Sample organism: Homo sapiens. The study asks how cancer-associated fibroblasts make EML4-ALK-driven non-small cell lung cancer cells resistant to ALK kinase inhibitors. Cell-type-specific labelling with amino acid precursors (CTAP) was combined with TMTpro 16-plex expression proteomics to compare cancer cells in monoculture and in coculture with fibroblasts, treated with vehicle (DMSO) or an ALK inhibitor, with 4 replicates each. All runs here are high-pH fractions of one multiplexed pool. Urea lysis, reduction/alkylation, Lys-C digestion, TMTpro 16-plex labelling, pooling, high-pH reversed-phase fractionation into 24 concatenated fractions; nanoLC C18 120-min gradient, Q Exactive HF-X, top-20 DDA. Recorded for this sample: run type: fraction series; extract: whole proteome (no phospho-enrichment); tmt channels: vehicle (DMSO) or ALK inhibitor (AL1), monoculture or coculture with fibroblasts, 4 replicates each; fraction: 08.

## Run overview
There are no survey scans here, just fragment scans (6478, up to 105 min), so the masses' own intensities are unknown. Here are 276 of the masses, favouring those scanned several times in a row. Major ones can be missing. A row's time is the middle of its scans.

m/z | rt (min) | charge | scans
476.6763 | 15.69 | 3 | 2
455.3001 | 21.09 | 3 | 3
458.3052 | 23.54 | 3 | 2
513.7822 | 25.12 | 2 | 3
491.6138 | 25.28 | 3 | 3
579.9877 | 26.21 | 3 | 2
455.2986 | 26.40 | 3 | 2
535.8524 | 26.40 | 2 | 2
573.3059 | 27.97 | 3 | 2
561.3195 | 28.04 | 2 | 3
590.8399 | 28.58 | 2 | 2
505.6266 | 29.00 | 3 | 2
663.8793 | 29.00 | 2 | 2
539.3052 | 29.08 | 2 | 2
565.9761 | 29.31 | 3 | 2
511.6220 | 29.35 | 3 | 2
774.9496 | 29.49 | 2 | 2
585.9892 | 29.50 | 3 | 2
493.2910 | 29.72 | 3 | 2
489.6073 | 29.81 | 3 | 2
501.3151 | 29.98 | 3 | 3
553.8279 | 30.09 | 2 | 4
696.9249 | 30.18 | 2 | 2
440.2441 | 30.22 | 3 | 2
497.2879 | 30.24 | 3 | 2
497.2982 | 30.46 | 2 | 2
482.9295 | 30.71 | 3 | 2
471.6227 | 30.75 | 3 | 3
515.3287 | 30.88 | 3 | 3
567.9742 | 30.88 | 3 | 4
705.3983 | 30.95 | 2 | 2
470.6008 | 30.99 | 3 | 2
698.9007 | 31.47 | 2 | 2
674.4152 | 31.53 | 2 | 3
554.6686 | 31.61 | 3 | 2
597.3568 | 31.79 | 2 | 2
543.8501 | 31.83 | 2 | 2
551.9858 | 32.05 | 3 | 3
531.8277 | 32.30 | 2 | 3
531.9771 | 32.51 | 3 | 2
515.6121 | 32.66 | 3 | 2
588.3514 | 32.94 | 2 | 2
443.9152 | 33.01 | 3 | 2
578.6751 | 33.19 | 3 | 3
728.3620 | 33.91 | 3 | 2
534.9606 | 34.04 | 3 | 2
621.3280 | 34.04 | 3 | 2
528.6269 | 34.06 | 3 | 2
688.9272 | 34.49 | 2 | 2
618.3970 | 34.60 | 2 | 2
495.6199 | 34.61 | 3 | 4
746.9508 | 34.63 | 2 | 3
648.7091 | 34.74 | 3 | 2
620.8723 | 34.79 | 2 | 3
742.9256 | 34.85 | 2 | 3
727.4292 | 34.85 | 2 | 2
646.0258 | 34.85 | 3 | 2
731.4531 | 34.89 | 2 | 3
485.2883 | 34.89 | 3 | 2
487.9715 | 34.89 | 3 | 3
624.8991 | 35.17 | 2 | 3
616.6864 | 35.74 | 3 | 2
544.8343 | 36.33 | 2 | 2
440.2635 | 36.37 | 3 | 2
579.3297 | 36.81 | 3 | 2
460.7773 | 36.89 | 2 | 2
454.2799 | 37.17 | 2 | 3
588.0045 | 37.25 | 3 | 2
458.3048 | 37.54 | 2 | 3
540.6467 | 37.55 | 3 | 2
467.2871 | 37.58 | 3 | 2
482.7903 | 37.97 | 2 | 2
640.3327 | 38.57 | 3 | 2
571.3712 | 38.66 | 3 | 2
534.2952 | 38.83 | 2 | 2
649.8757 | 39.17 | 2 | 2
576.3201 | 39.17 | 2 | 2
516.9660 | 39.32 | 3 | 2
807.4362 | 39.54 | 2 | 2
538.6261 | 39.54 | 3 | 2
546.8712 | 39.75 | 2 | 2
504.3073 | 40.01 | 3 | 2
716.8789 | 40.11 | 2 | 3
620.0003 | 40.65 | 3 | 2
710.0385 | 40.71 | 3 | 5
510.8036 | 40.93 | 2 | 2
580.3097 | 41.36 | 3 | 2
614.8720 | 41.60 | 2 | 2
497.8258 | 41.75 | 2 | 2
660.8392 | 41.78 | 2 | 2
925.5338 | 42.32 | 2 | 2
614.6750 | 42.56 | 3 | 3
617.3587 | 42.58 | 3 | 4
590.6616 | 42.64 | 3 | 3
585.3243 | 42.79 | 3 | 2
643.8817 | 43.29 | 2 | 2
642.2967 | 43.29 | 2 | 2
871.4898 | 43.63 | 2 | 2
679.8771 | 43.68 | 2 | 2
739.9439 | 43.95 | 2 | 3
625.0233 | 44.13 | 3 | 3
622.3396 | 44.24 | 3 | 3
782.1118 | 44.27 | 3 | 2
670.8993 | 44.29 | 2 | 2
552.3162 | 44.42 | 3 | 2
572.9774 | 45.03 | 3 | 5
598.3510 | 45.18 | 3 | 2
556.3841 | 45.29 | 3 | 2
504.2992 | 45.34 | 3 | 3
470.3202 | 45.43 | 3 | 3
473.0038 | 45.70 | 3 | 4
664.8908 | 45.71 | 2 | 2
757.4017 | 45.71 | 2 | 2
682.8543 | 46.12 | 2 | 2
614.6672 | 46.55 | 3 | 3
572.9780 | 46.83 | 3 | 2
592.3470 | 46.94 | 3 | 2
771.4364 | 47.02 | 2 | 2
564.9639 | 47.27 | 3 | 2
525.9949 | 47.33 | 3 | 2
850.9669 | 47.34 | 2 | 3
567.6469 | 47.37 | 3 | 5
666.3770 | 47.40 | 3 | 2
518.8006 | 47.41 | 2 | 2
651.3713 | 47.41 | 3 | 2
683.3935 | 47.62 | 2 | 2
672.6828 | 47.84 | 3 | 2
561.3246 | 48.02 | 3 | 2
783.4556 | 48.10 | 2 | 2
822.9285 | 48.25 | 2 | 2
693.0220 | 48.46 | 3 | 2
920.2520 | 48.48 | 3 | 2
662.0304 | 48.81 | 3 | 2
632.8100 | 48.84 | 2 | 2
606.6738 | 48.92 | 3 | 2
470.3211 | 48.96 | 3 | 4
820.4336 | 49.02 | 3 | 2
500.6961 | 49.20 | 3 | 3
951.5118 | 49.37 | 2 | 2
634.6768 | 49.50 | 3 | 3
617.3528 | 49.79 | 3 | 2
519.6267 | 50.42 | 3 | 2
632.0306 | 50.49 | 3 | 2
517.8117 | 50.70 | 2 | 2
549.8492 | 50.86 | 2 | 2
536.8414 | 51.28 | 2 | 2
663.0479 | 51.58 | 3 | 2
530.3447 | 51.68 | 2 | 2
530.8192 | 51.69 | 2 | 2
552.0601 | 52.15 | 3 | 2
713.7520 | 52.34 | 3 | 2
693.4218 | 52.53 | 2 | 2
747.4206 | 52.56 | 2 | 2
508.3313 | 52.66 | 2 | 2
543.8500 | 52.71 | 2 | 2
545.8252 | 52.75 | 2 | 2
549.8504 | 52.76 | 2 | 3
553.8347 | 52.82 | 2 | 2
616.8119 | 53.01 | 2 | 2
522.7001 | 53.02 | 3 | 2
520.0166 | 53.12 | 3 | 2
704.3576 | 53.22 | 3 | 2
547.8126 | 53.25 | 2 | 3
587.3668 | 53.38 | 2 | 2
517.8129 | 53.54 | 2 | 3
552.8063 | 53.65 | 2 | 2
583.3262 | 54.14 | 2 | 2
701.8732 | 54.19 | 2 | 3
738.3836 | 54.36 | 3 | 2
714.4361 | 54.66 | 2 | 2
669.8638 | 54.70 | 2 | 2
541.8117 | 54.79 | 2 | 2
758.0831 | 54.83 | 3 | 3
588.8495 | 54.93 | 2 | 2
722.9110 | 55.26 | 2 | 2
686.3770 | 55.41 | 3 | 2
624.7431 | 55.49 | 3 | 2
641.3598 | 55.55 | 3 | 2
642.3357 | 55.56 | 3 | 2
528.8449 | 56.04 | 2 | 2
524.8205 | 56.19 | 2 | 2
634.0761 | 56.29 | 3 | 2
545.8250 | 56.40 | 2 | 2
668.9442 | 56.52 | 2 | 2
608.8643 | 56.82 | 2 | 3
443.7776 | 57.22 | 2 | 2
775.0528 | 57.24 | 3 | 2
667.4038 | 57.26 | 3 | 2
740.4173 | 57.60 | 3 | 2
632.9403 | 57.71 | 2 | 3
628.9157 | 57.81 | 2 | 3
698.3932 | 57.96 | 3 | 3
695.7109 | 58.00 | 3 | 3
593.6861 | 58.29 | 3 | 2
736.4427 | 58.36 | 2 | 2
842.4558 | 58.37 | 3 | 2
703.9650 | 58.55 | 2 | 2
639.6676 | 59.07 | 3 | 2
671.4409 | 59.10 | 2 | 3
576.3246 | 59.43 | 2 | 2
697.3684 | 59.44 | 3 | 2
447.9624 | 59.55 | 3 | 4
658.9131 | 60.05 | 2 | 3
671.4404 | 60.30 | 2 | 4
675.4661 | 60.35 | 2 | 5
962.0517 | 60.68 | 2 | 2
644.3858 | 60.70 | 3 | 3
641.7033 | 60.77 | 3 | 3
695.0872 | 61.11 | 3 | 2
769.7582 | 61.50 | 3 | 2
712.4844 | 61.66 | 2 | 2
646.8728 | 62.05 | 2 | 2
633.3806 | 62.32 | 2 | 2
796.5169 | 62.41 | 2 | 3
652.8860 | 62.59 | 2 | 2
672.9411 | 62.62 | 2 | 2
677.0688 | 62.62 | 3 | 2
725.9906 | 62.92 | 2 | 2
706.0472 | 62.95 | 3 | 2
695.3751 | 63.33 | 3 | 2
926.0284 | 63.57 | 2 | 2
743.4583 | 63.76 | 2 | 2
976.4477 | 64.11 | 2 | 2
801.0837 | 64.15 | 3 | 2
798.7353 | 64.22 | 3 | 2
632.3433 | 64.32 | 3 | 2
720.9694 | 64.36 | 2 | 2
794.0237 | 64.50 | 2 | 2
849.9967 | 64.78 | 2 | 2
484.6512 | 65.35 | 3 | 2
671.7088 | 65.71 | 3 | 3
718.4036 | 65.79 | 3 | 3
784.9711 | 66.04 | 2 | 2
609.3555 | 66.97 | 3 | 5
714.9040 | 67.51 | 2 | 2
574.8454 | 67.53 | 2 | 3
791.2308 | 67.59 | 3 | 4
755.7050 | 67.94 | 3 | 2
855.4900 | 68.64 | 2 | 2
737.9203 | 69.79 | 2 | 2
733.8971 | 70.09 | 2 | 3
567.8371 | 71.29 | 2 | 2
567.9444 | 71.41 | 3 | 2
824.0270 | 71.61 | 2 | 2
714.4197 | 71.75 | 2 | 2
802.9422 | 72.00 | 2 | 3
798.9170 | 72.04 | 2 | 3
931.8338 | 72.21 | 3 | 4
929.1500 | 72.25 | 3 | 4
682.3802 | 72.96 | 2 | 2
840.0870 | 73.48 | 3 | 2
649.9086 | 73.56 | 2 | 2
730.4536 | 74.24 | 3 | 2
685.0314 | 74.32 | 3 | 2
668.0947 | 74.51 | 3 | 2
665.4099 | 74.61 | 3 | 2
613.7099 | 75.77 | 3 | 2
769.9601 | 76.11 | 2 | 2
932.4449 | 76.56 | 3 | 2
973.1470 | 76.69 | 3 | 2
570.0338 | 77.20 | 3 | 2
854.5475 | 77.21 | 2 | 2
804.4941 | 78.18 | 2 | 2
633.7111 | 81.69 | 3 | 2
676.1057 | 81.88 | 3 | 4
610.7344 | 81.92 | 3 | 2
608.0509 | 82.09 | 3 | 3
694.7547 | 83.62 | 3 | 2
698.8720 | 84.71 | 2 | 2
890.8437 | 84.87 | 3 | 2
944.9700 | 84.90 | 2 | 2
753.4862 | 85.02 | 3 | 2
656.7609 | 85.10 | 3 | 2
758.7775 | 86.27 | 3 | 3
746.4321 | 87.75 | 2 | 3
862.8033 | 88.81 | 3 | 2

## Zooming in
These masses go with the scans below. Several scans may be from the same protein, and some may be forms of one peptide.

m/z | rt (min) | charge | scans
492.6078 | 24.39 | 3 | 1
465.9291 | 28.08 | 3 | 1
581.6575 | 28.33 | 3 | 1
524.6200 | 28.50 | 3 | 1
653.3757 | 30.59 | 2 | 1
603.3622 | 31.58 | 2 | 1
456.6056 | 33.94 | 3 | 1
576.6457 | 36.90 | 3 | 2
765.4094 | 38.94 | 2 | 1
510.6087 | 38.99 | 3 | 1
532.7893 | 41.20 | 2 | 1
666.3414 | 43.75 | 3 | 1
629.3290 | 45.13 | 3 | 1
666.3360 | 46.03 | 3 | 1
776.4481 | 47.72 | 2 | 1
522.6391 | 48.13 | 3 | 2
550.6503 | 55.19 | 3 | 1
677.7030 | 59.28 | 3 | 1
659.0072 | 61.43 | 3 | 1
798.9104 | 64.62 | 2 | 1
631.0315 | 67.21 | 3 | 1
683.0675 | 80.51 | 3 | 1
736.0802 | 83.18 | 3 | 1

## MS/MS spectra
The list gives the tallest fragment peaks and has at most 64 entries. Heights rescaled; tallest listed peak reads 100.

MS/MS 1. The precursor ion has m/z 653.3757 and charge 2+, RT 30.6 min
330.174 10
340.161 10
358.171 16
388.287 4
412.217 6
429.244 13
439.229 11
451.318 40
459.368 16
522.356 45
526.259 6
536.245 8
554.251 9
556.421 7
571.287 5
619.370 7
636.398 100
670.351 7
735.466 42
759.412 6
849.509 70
Identified fragments: 451.32 y1; 522.36 y2; 636.40 y3; 735.47 y4; 849.51 y5; 358.17 b5; 571.29 b7; 670.35 b8; 619.37 y3-NH3; 340.16 b5-H2O; 439.23 b6-H2O; 554.25 b7-NH3; 330.17 a5
Peptide call: VGGSGVNVNAK(+304.21) - firm, 99%
From: Neuroblast differentiation-associated protein AHNAK (AHNAK, Q09666)

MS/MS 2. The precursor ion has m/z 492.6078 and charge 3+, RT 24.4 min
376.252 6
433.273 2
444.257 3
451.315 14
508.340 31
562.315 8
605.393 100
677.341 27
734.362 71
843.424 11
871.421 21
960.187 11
Identified fragments: 451.32 y1; 508.34 y2; 605.39 y3; 376.25 b1; 433.27 b2; 562.32 b3; 677.34 b4; 734.36 b5; 871.42 b6; 843.42 a6
Peptide call: (+304.21)-AGEDGHPGK(+304.21) - firm, 99%
From: Collagen alpha-2(I) chain (COL1A2, P08123)

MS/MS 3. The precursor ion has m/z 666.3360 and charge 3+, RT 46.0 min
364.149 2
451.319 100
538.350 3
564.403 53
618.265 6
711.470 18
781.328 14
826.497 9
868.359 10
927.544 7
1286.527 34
Identified fragments: 451.32 y1; 564.40 y2; 711.47 y3; 826.50 y4; 927.54 y5; 618.27 b6; 781.33 b7; 868.36 b8; 1286.53 b12; 364.15 int TDF
Peptide call: TRDMGGYSTTTDFIK(+304.21) - firm, 99%
From: Isocitrate dehydrogenase [NAD] subunit beta, mitochondrial (IDH3B, O43837)

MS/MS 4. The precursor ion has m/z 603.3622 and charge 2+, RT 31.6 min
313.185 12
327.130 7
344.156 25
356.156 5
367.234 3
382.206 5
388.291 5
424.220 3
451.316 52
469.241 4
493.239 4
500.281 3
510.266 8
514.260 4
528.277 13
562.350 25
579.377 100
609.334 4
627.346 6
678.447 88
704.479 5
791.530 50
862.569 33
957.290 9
Identified fragments: 451.32 y1; 579.38 y2; 678.45 y3; 791.53 y4; 862.57 y5; 344.16 b3; 528.28 b5; 627.35 b6; 562.35 y2-NH3; 327.13 b3-NH3; 510.27 b5-H2O; 609.33 b6-H2O; 500.28 a5; 313.19 int QAL
Peptide call: SQQALVQK(+304.21) - firm, 99%
From: ATP synthase peripheral stalk subunit b, mitochondrial (ATP5PB, P24539)

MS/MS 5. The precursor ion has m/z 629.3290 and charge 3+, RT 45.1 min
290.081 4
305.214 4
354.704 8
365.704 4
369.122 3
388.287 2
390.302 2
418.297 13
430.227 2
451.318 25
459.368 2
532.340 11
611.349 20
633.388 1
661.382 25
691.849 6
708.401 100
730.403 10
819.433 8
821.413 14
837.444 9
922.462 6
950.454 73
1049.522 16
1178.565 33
Identified fragments: 451.32 y1; 611.35 y2; 708.40 y3; 354.70 y3 2+; 837.44 y4; 418.30 b1; 532.34 b2; 661.38 b3; 821.41 b4; 950.45 b5; 1049.52 b6; 1178.57 b7; 819.43 y4-H2O; 390.30 a1; 633.39 a3; 922.46 a5; 290.08 int EC(+57.02); 305.21 cleaved tag
Peptide call: (+304.21)-INEC(+57.02)EVEPC(+57.02)K(+304.21) - firm, 99%
From: EGF-like repeat and discoidin I-like domain-containing protein 3 (EDIL3, O43854)

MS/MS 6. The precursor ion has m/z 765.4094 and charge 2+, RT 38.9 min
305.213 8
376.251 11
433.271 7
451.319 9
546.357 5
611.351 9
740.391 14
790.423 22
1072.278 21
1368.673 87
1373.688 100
Identified fragments: 451.32 y1; 611.35 y2; 740.39 y3; 376.25 b1; 433.27 b2; 546.36 b3; 790.42 b5; 305.21 cleaved tag
Peptide call: (+304.21)-AGLEDEC(+57.02)K(+304.21) - firm, 99%
From: Transport and Golgi organization protein 1 homolog (MIA3, Q5JRA6)

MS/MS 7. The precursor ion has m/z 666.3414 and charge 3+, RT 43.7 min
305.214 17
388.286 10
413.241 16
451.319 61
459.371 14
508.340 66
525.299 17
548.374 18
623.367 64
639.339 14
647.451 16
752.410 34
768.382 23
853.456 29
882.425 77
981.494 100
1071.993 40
Identified fragments: 451.32 y1; 508.34 y2; 623.37 y3; 752.41 y4; 853.46 y5; 525.30 b2; 639.34 b3; 768.38 b4; 882.43 b5; 981.49 b6; 305.21 cleaved tag
Peptide call: (+304.21)-GYNENVYTEDGK(+304.21) - firm, 99%
From: Mediator of RNA polymerase II transcription subunit 27 (MED27, Q6P2C8)

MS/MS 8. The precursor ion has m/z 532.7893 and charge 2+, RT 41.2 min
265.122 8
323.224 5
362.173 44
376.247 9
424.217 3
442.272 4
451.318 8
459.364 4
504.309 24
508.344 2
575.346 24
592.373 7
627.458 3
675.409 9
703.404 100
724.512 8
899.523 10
Identified fragments: 265.12 y2; 362.17 y3; 376.25 b1; 504.31 b2; 575.35 b3; 703.40 b4; 899.52 b6; 675.41 a4
Peptide call: (+304.21)-AQAQPVM(+15.99) - firm, 99%
From: ATP synthase peripheral stalk subunit b, mitochondrial (ATP5PB, P24539)

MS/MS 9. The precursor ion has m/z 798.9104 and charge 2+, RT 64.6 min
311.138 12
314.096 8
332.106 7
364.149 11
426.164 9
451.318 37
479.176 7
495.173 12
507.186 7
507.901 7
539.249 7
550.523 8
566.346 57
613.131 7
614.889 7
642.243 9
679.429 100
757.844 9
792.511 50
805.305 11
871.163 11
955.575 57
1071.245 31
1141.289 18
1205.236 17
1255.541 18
Identified fragments: 451.32 y1; 566.35 y2; 679.43 y3; 792.51 y4; 955.58 y5; 495.17 b4; 642.24 b5; 805.31 b6; 311.14 int FY; 314.10 int DTD-H2O; 332.11 int DTD; 364.15 int TDF; 426.16 int DFY; 479.18 int DTDF; 539.25 int DFYI
Peptide call: YDTDFYILDK(+304.21) - firm, 99%
From: Aspartate--tRNA ligase, cytoplasmic (DARS1, P14868)

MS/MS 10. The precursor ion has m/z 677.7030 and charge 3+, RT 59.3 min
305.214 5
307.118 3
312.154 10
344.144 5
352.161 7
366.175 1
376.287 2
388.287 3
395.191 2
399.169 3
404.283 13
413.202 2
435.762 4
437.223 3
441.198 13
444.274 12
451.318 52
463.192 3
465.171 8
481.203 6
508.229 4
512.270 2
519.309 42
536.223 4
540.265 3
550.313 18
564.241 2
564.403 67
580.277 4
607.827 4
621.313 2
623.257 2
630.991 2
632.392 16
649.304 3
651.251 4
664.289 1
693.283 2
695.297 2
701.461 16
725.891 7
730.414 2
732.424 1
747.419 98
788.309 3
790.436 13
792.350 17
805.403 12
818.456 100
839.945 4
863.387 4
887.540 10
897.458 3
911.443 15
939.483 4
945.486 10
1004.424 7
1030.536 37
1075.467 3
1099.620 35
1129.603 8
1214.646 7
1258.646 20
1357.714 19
Identified fragments: 451.32 y1; 564.40 y2; 701.46 y3; 887.54 y4; 444.27 y4 2+; 1099.62 y6; 550.31 y6 2+; 519.31 b2; 747.42 b4; 435.76 y4-NH3 2+; 536.22 int PDWH; 649.30 int PDWHL; 305.21 cleaved tag
Peptide call: (+304.21)-DVEVQGPDWHLK(+304.21) - good, 85%
From: Neuroblast differentiation-associated protein AHNAK (AHNAK, Q09666)

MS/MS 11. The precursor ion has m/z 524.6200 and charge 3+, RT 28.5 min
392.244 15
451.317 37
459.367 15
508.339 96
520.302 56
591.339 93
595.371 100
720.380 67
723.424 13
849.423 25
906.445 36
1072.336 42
Identified fragments: 451.32 y1; 508.34 y2; 595.37 y3; 723.42 y5; 392.24 b1; 520.30 b2; 591.34 b3; 720.38 b4; 849.42 b5; 906.45 b6
Peptide call: (+304.21)-SQAEEGASGK(+304.21) - firm, 99%
From: Dual specificity calcium/calmodulin-dependent 3',5'-cyclic nucleotide phosphodiesterase 1C (PDE1C, Q14123)

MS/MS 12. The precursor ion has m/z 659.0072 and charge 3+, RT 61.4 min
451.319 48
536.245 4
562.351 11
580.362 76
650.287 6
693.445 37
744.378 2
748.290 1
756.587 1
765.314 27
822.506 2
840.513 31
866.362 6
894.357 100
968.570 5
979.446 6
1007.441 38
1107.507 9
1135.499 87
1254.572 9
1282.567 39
Identified fragments: 451.32 y1; 580.36 y2; 693.45 y3; 840.51 y4; 968.57 y5; 536.25 b4; 650.29 b5; 765.31 b6; 894.36 b7; 1007.44 b8; 1135.50 b9; 1282.57 b10; 562.35 y2-H2O; 822.51 y4-H2O; 748.29 b6-NH3; 866.36 a7; 979.45 a8; 1107.51 a9; 1254.57 a10
Peptide call: (+42.01)-SRSYNDELQFLEK(+304.21) - firm, 99%
From: RNA-splicing ligase RtcB homolog (RTCB, Q9Y3I0)

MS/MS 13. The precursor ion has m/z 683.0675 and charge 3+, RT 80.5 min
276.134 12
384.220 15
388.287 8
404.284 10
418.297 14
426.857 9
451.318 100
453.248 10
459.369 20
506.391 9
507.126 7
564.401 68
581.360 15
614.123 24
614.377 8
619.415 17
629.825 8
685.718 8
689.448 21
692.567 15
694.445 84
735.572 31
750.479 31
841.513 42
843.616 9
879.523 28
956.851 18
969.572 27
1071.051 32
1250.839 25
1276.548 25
Identified fragments: 451.32 y1; 564.40 y2; 750.48 y3; 879.52 y4; 418.30 b1; 581.36 b2; 694.45 b3; 841.51 b4; 969.57 b5; 276.13 int FQ
Peptide call: (+304.21)-LYLFQAQEWLK(+304.21) - firm, 99%
From: Integral membrane protein GPR180 (GPR180, Q86V85)

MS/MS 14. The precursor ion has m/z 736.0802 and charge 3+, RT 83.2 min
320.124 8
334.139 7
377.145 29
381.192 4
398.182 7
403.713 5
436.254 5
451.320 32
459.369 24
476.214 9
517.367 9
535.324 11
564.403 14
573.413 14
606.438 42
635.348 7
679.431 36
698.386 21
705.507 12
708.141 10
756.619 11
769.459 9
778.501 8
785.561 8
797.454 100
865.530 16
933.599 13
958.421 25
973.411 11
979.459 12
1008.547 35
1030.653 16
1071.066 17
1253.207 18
Identified fragments: 451.32 y1; 564.40 y2; 679.43 y3; 778.50 y4; 865.53 y5; 436.25 b1; 535.32 b2; 698.39 b3; 797.45 b4; 1008.55 b6; 769.46 a4; 398.18 int PNW
Peptide call: (+304.21)-MVYVPNWFSVDLK(+304.21) - firm, 99%
From: WD repeat-containing protein 48 (WDR48, Q8TAF3)

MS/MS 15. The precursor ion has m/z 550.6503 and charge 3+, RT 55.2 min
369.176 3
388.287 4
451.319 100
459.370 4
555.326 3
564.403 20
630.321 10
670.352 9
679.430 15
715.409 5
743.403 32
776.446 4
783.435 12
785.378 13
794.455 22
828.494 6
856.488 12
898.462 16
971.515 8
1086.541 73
Identified fragments: 451.32 y1; 564.40 y2; 679.43 y3; 794.46 y4; 630.32 b6; 743.40 b7; 856.49 b8; 971.52 b9; 1086.54 b10; 776.45 y4-H2O; 715.41 a7; 828.49 a8
Peptide call: STIGRDLIDDLK(+304.21) - firm, 99%
From: Annexin A4 (ANXA4, P09525)

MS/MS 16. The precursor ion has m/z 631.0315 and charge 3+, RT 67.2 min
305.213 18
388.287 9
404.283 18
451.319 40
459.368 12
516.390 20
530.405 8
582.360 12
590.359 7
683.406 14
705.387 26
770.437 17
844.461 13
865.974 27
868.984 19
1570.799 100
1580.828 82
Identified fragments: 451.32 y1; 582.36 y2; 683.41 y3; 770.44 y4; 404.28 b1; 590.36 b2; 705.39 b3; 844.46 b4-NH3; 305.21 cleaved tag
Peptide call: (+304.21)-VWDRFLSTMK(+304.21) - firm, 99%
From: E3 ubiquitin-protein ligase UBR4 (UBR4, Q5T4S7)

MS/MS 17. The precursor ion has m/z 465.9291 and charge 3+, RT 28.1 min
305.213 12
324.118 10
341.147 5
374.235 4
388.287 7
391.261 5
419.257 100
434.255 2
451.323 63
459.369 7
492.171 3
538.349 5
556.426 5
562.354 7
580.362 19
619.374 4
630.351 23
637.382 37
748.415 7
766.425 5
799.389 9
Identified fragments: 451.32 y1; 580.36 y2; 637.38 y3; 766.43 y4; 419.26 b1; 630.35 b3; 562.35 y2-H2O; 619.37 y3-H2O; 748.42 y4-H2O; 799.39 b5-NH3; 391.26 a1; 341.15 int PNE; 305.21 cleaved tag
Peptide call: (+304.21)-NPNEGEK(+304.21) - firm, 99%
From: DnaJ homolog subfamily A member 1 (DNAJA1, P31689)

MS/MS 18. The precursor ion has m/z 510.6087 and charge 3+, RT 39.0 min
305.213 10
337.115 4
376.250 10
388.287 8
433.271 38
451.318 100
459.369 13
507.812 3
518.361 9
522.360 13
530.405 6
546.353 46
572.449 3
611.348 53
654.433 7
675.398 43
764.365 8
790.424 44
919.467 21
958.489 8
The same neutral mass as scan 6, in a different charge state and at about the same time. Shared peaks include that scan's b1, b2, b3, b5, y1 and y2.
Identified fragments: 451.32 y1; 611.35 y2; 376.25 b1; 433.27 b2; 546.35 b3; 675.40 b4; 790.42 b5; 919.47 b6; 518.36 a3; 305.21 cleaved tag
Peptide call: (+304.21)-AGLEDEC(+57.02)K(+304.21) - firm, 99%
From: Transport and Golgi organization protein 1 homolog (MIA3, Q5JRA6)

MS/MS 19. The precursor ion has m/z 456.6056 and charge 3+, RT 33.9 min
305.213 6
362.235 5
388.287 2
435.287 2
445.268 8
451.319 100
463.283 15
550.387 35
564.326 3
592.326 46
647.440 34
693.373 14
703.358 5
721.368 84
Identified fragments: 451.32 y1; 550.39 y2; 647.44 y3; 362.24 b1; 463.28 b2; 592.33 b3; 721.37 b4; 445.27 b2-H2O; 703.36 b4-H2O; 435.29 a2; 564.33 a3; 693.37 a4; 305.21 cleaved tag
Peptide call: (+304.21)-GTEEPVK(+304.21) - firm, 99%
From: Filamin-C (FLNC, Q14315)

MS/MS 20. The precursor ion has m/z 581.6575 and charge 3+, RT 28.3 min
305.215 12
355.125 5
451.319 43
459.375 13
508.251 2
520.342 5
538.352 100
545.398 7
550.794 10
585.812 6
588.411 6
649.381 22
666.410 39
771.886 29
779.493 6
Identified fragments: 451.32 y1; 538.35 y2; 666.41 y3; 779.49 y4; 520.34 y2-H2O; 649.38 y3-NH3; 305.22 cleaved tag
Peptide call: (+304.21)-DC(+57.02)DGLVLQSK(+304.21) - good, 90%
From: Netrin receptor UNC5C (UNC5C, O95185)

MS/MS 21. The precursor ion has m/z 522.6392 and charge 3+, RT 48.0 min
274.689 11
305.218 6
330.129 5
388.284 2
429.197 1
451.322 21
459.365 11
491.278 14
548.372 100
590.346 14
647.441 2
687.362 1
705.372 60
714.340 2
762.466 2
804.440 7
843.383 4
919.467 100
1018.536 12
Identified fragments: 451.32 y1; 548.37 y2; 274.69 y2 2+; 647.44 y3; 762.47 y4; 491.28 b2; 590.35 b3; 705.37 b4; 804.44 b5; 919.47 b6; 1018.54 b7; 687.36 b4-H2O; 330.13 int DVD; 429.20 int VDVD
Peptide call: (+304.21)-GEVDVDVPK(+304.21) - firm, 99%
From: Neuroblast differentiation-associated protein AHNAK (AHNAK, Q09666)

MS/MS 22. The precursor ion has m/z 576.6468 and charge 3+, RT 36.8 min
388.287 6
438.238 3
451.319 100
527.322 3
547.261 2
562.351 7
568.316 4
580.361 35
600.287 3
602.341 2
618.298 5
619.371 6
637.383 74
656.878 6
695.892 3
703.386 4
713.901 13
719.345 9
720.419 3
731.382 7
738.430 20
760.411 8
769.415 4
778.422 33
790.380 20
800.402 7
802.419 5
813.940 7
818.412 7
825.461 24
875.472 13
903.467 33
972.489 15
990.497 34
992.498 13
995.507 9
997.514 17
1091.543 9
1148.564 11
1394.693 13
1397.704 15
Identified fragments: 451.32 y1; 580.36 y2; 637.38 y3; 738.43 y4; 825.46 y5; 656.88 y9 2+; 713.90 y10 2+; 778.42 y11 2+; 813.94 y12 2+; 719.35 b6; 790.38 b7; 903.47 b8; 990.50 b9; 1091.54 b10; 1148.56 b11; 562.35 y2-H2O; 619.37 y3-H2O; 720.42 y4-H2O; 769.42 y11-H2O 2+; 972.49 b9-H2O; 875.47 a8; 547.26 int ENFR
Peptide call: TAENFRALSTGEK(+304.21) - firm, 99%
From: Peptidyl-prolyl cis-trans isomerase A (PPIA, P62937) (or a close relative)

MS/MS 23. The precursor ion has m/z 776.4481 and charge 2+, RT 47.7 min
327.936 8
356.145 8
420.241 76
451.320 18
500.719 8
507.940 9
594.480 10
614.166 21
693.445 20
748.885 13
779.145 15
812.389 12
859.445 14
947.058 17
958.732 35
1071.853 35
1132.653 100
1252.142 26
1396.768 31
Identified fragments: 451.32 y1; 693.45 y3; 1132.65 y8; 420.24 b1; 859.45 b6
Peptide call: (+304.21)-DPGAVDLEK(+304.21) - good, 90%
From: MIF4G domain-containing protein (MIF4GD, A9UHW6)

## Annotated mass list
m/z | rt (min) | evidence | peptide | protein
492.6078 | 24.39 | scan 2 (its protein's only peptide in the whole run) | (+304.21)-AGEDGHPGK(+304.21) | COL1A2 (rests on one peptide)
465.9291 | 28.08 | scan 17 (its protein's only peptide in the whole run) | (+304.21)-NPNEGEK(+304.21) | DNAJA1 (rests on one peptide)
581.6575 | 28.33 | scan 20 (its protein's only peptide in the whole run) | (+304.21)-DC(+57.02)DGLVLQSK(+304.21) | UNC5C (rests on one peptide)
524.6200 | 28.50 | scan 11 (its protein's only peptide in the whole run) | (+304.21)-SQAEEGASGK(+304.21) | PDE1C (rests on one peptide)
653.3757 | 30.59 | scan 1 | VGGSGVNVNAK(+304.21) | AHNAK
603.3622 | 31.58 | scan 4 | SQQALVQK(+304.21) | ATP5PB
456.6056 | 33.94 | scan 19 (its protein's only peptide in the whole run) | (+304.21)-GTEEPVK(+304.21) | FLNC (rests on one peptide)
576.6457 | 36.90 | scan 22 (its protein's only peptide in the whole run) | TAENFRALSTGEK(+304.21) | PPIA (or a close relative) (rests on one peptide)
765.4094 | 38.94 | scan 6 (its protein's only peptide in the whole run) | (+304.21)-AGLEDEC(+57.02)K(+304.21) | MIA3 (rests on one peptide)
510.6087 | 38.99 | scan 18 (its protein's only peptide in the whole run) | (+304.21)-AGLEDEC(+57.02)K(+304.21) | MIA3 (rests on one peptide)
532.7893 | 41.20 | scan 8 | (+304.21)-AQAQPVM(+15.99) | ATP5PB
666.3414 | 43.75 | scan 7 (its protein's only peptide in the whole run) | (+304.21)-GYNENVYTEDGK(+304.21) | MED27 (rests on one peptide)
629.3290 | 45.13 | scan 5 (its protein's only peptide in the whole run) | (+304.21)-INEC(+57.02)EVEPC(+57.02)K(+304.21) | EDIL3 (rests on one peptide)
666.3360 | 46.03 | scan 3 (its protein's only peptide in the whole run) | TRDMGGYSTTTDFIK(+304.21) | IDH3B (rests on one peptide)
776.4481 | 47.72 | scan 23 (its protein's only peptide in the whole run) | (+304.21)-DPGAVDLEK(+304.21) | MIF4GD (rests on one peptide)
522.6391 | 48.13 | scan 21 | (+304.21)-GEVDVDVPK(+304.21) | AHNAK
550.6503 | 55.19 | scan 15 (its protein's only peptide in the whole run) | STIGRDLIDDLK(+304.21) | ANXA4 (rests on one peptide)
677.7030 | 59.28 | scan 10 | (+304.21)-DVEVQGPDWHLK(+304.21) | AHNAK
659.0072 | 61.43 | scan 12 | (+42.01)-SRSYNDELQFLEK(+304.21) | RTCB
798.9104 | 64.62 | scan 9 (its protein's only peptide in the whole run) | YDTDFYILDK(+304.21) | DARS1 (rests on one peptide)
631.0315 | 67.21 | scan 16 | (+304.21)-VWDRFLSTMK(+304.21) | UBR4
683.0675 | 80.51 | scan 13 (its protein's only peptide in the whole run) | (+304.21)-LYLFQAQEWLK(+304.21) | GPR180 (rests on one peptide)
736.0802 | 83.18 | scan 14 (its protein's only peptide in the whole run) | (+304.21)-MVYVPNWFSVDLK(+304.21) | WDR48 (rests on one peptide)

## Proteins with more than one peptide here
- Scans 1, 10 and 21: 3 peptides of Neuroblast differentiation-associated protein AHNAK (AHNAK, Q09666). These scans cover residues 253-263, 865-876 and 2402-2410 of its 5890 residues.
- Scans 4 and 8: 2 peptides of ATP synthase peripheral stalk subunit b, mitochondrial (ATP5PB, P24539). These scans cover residues 155-162 and 250-256 of its 256 residues.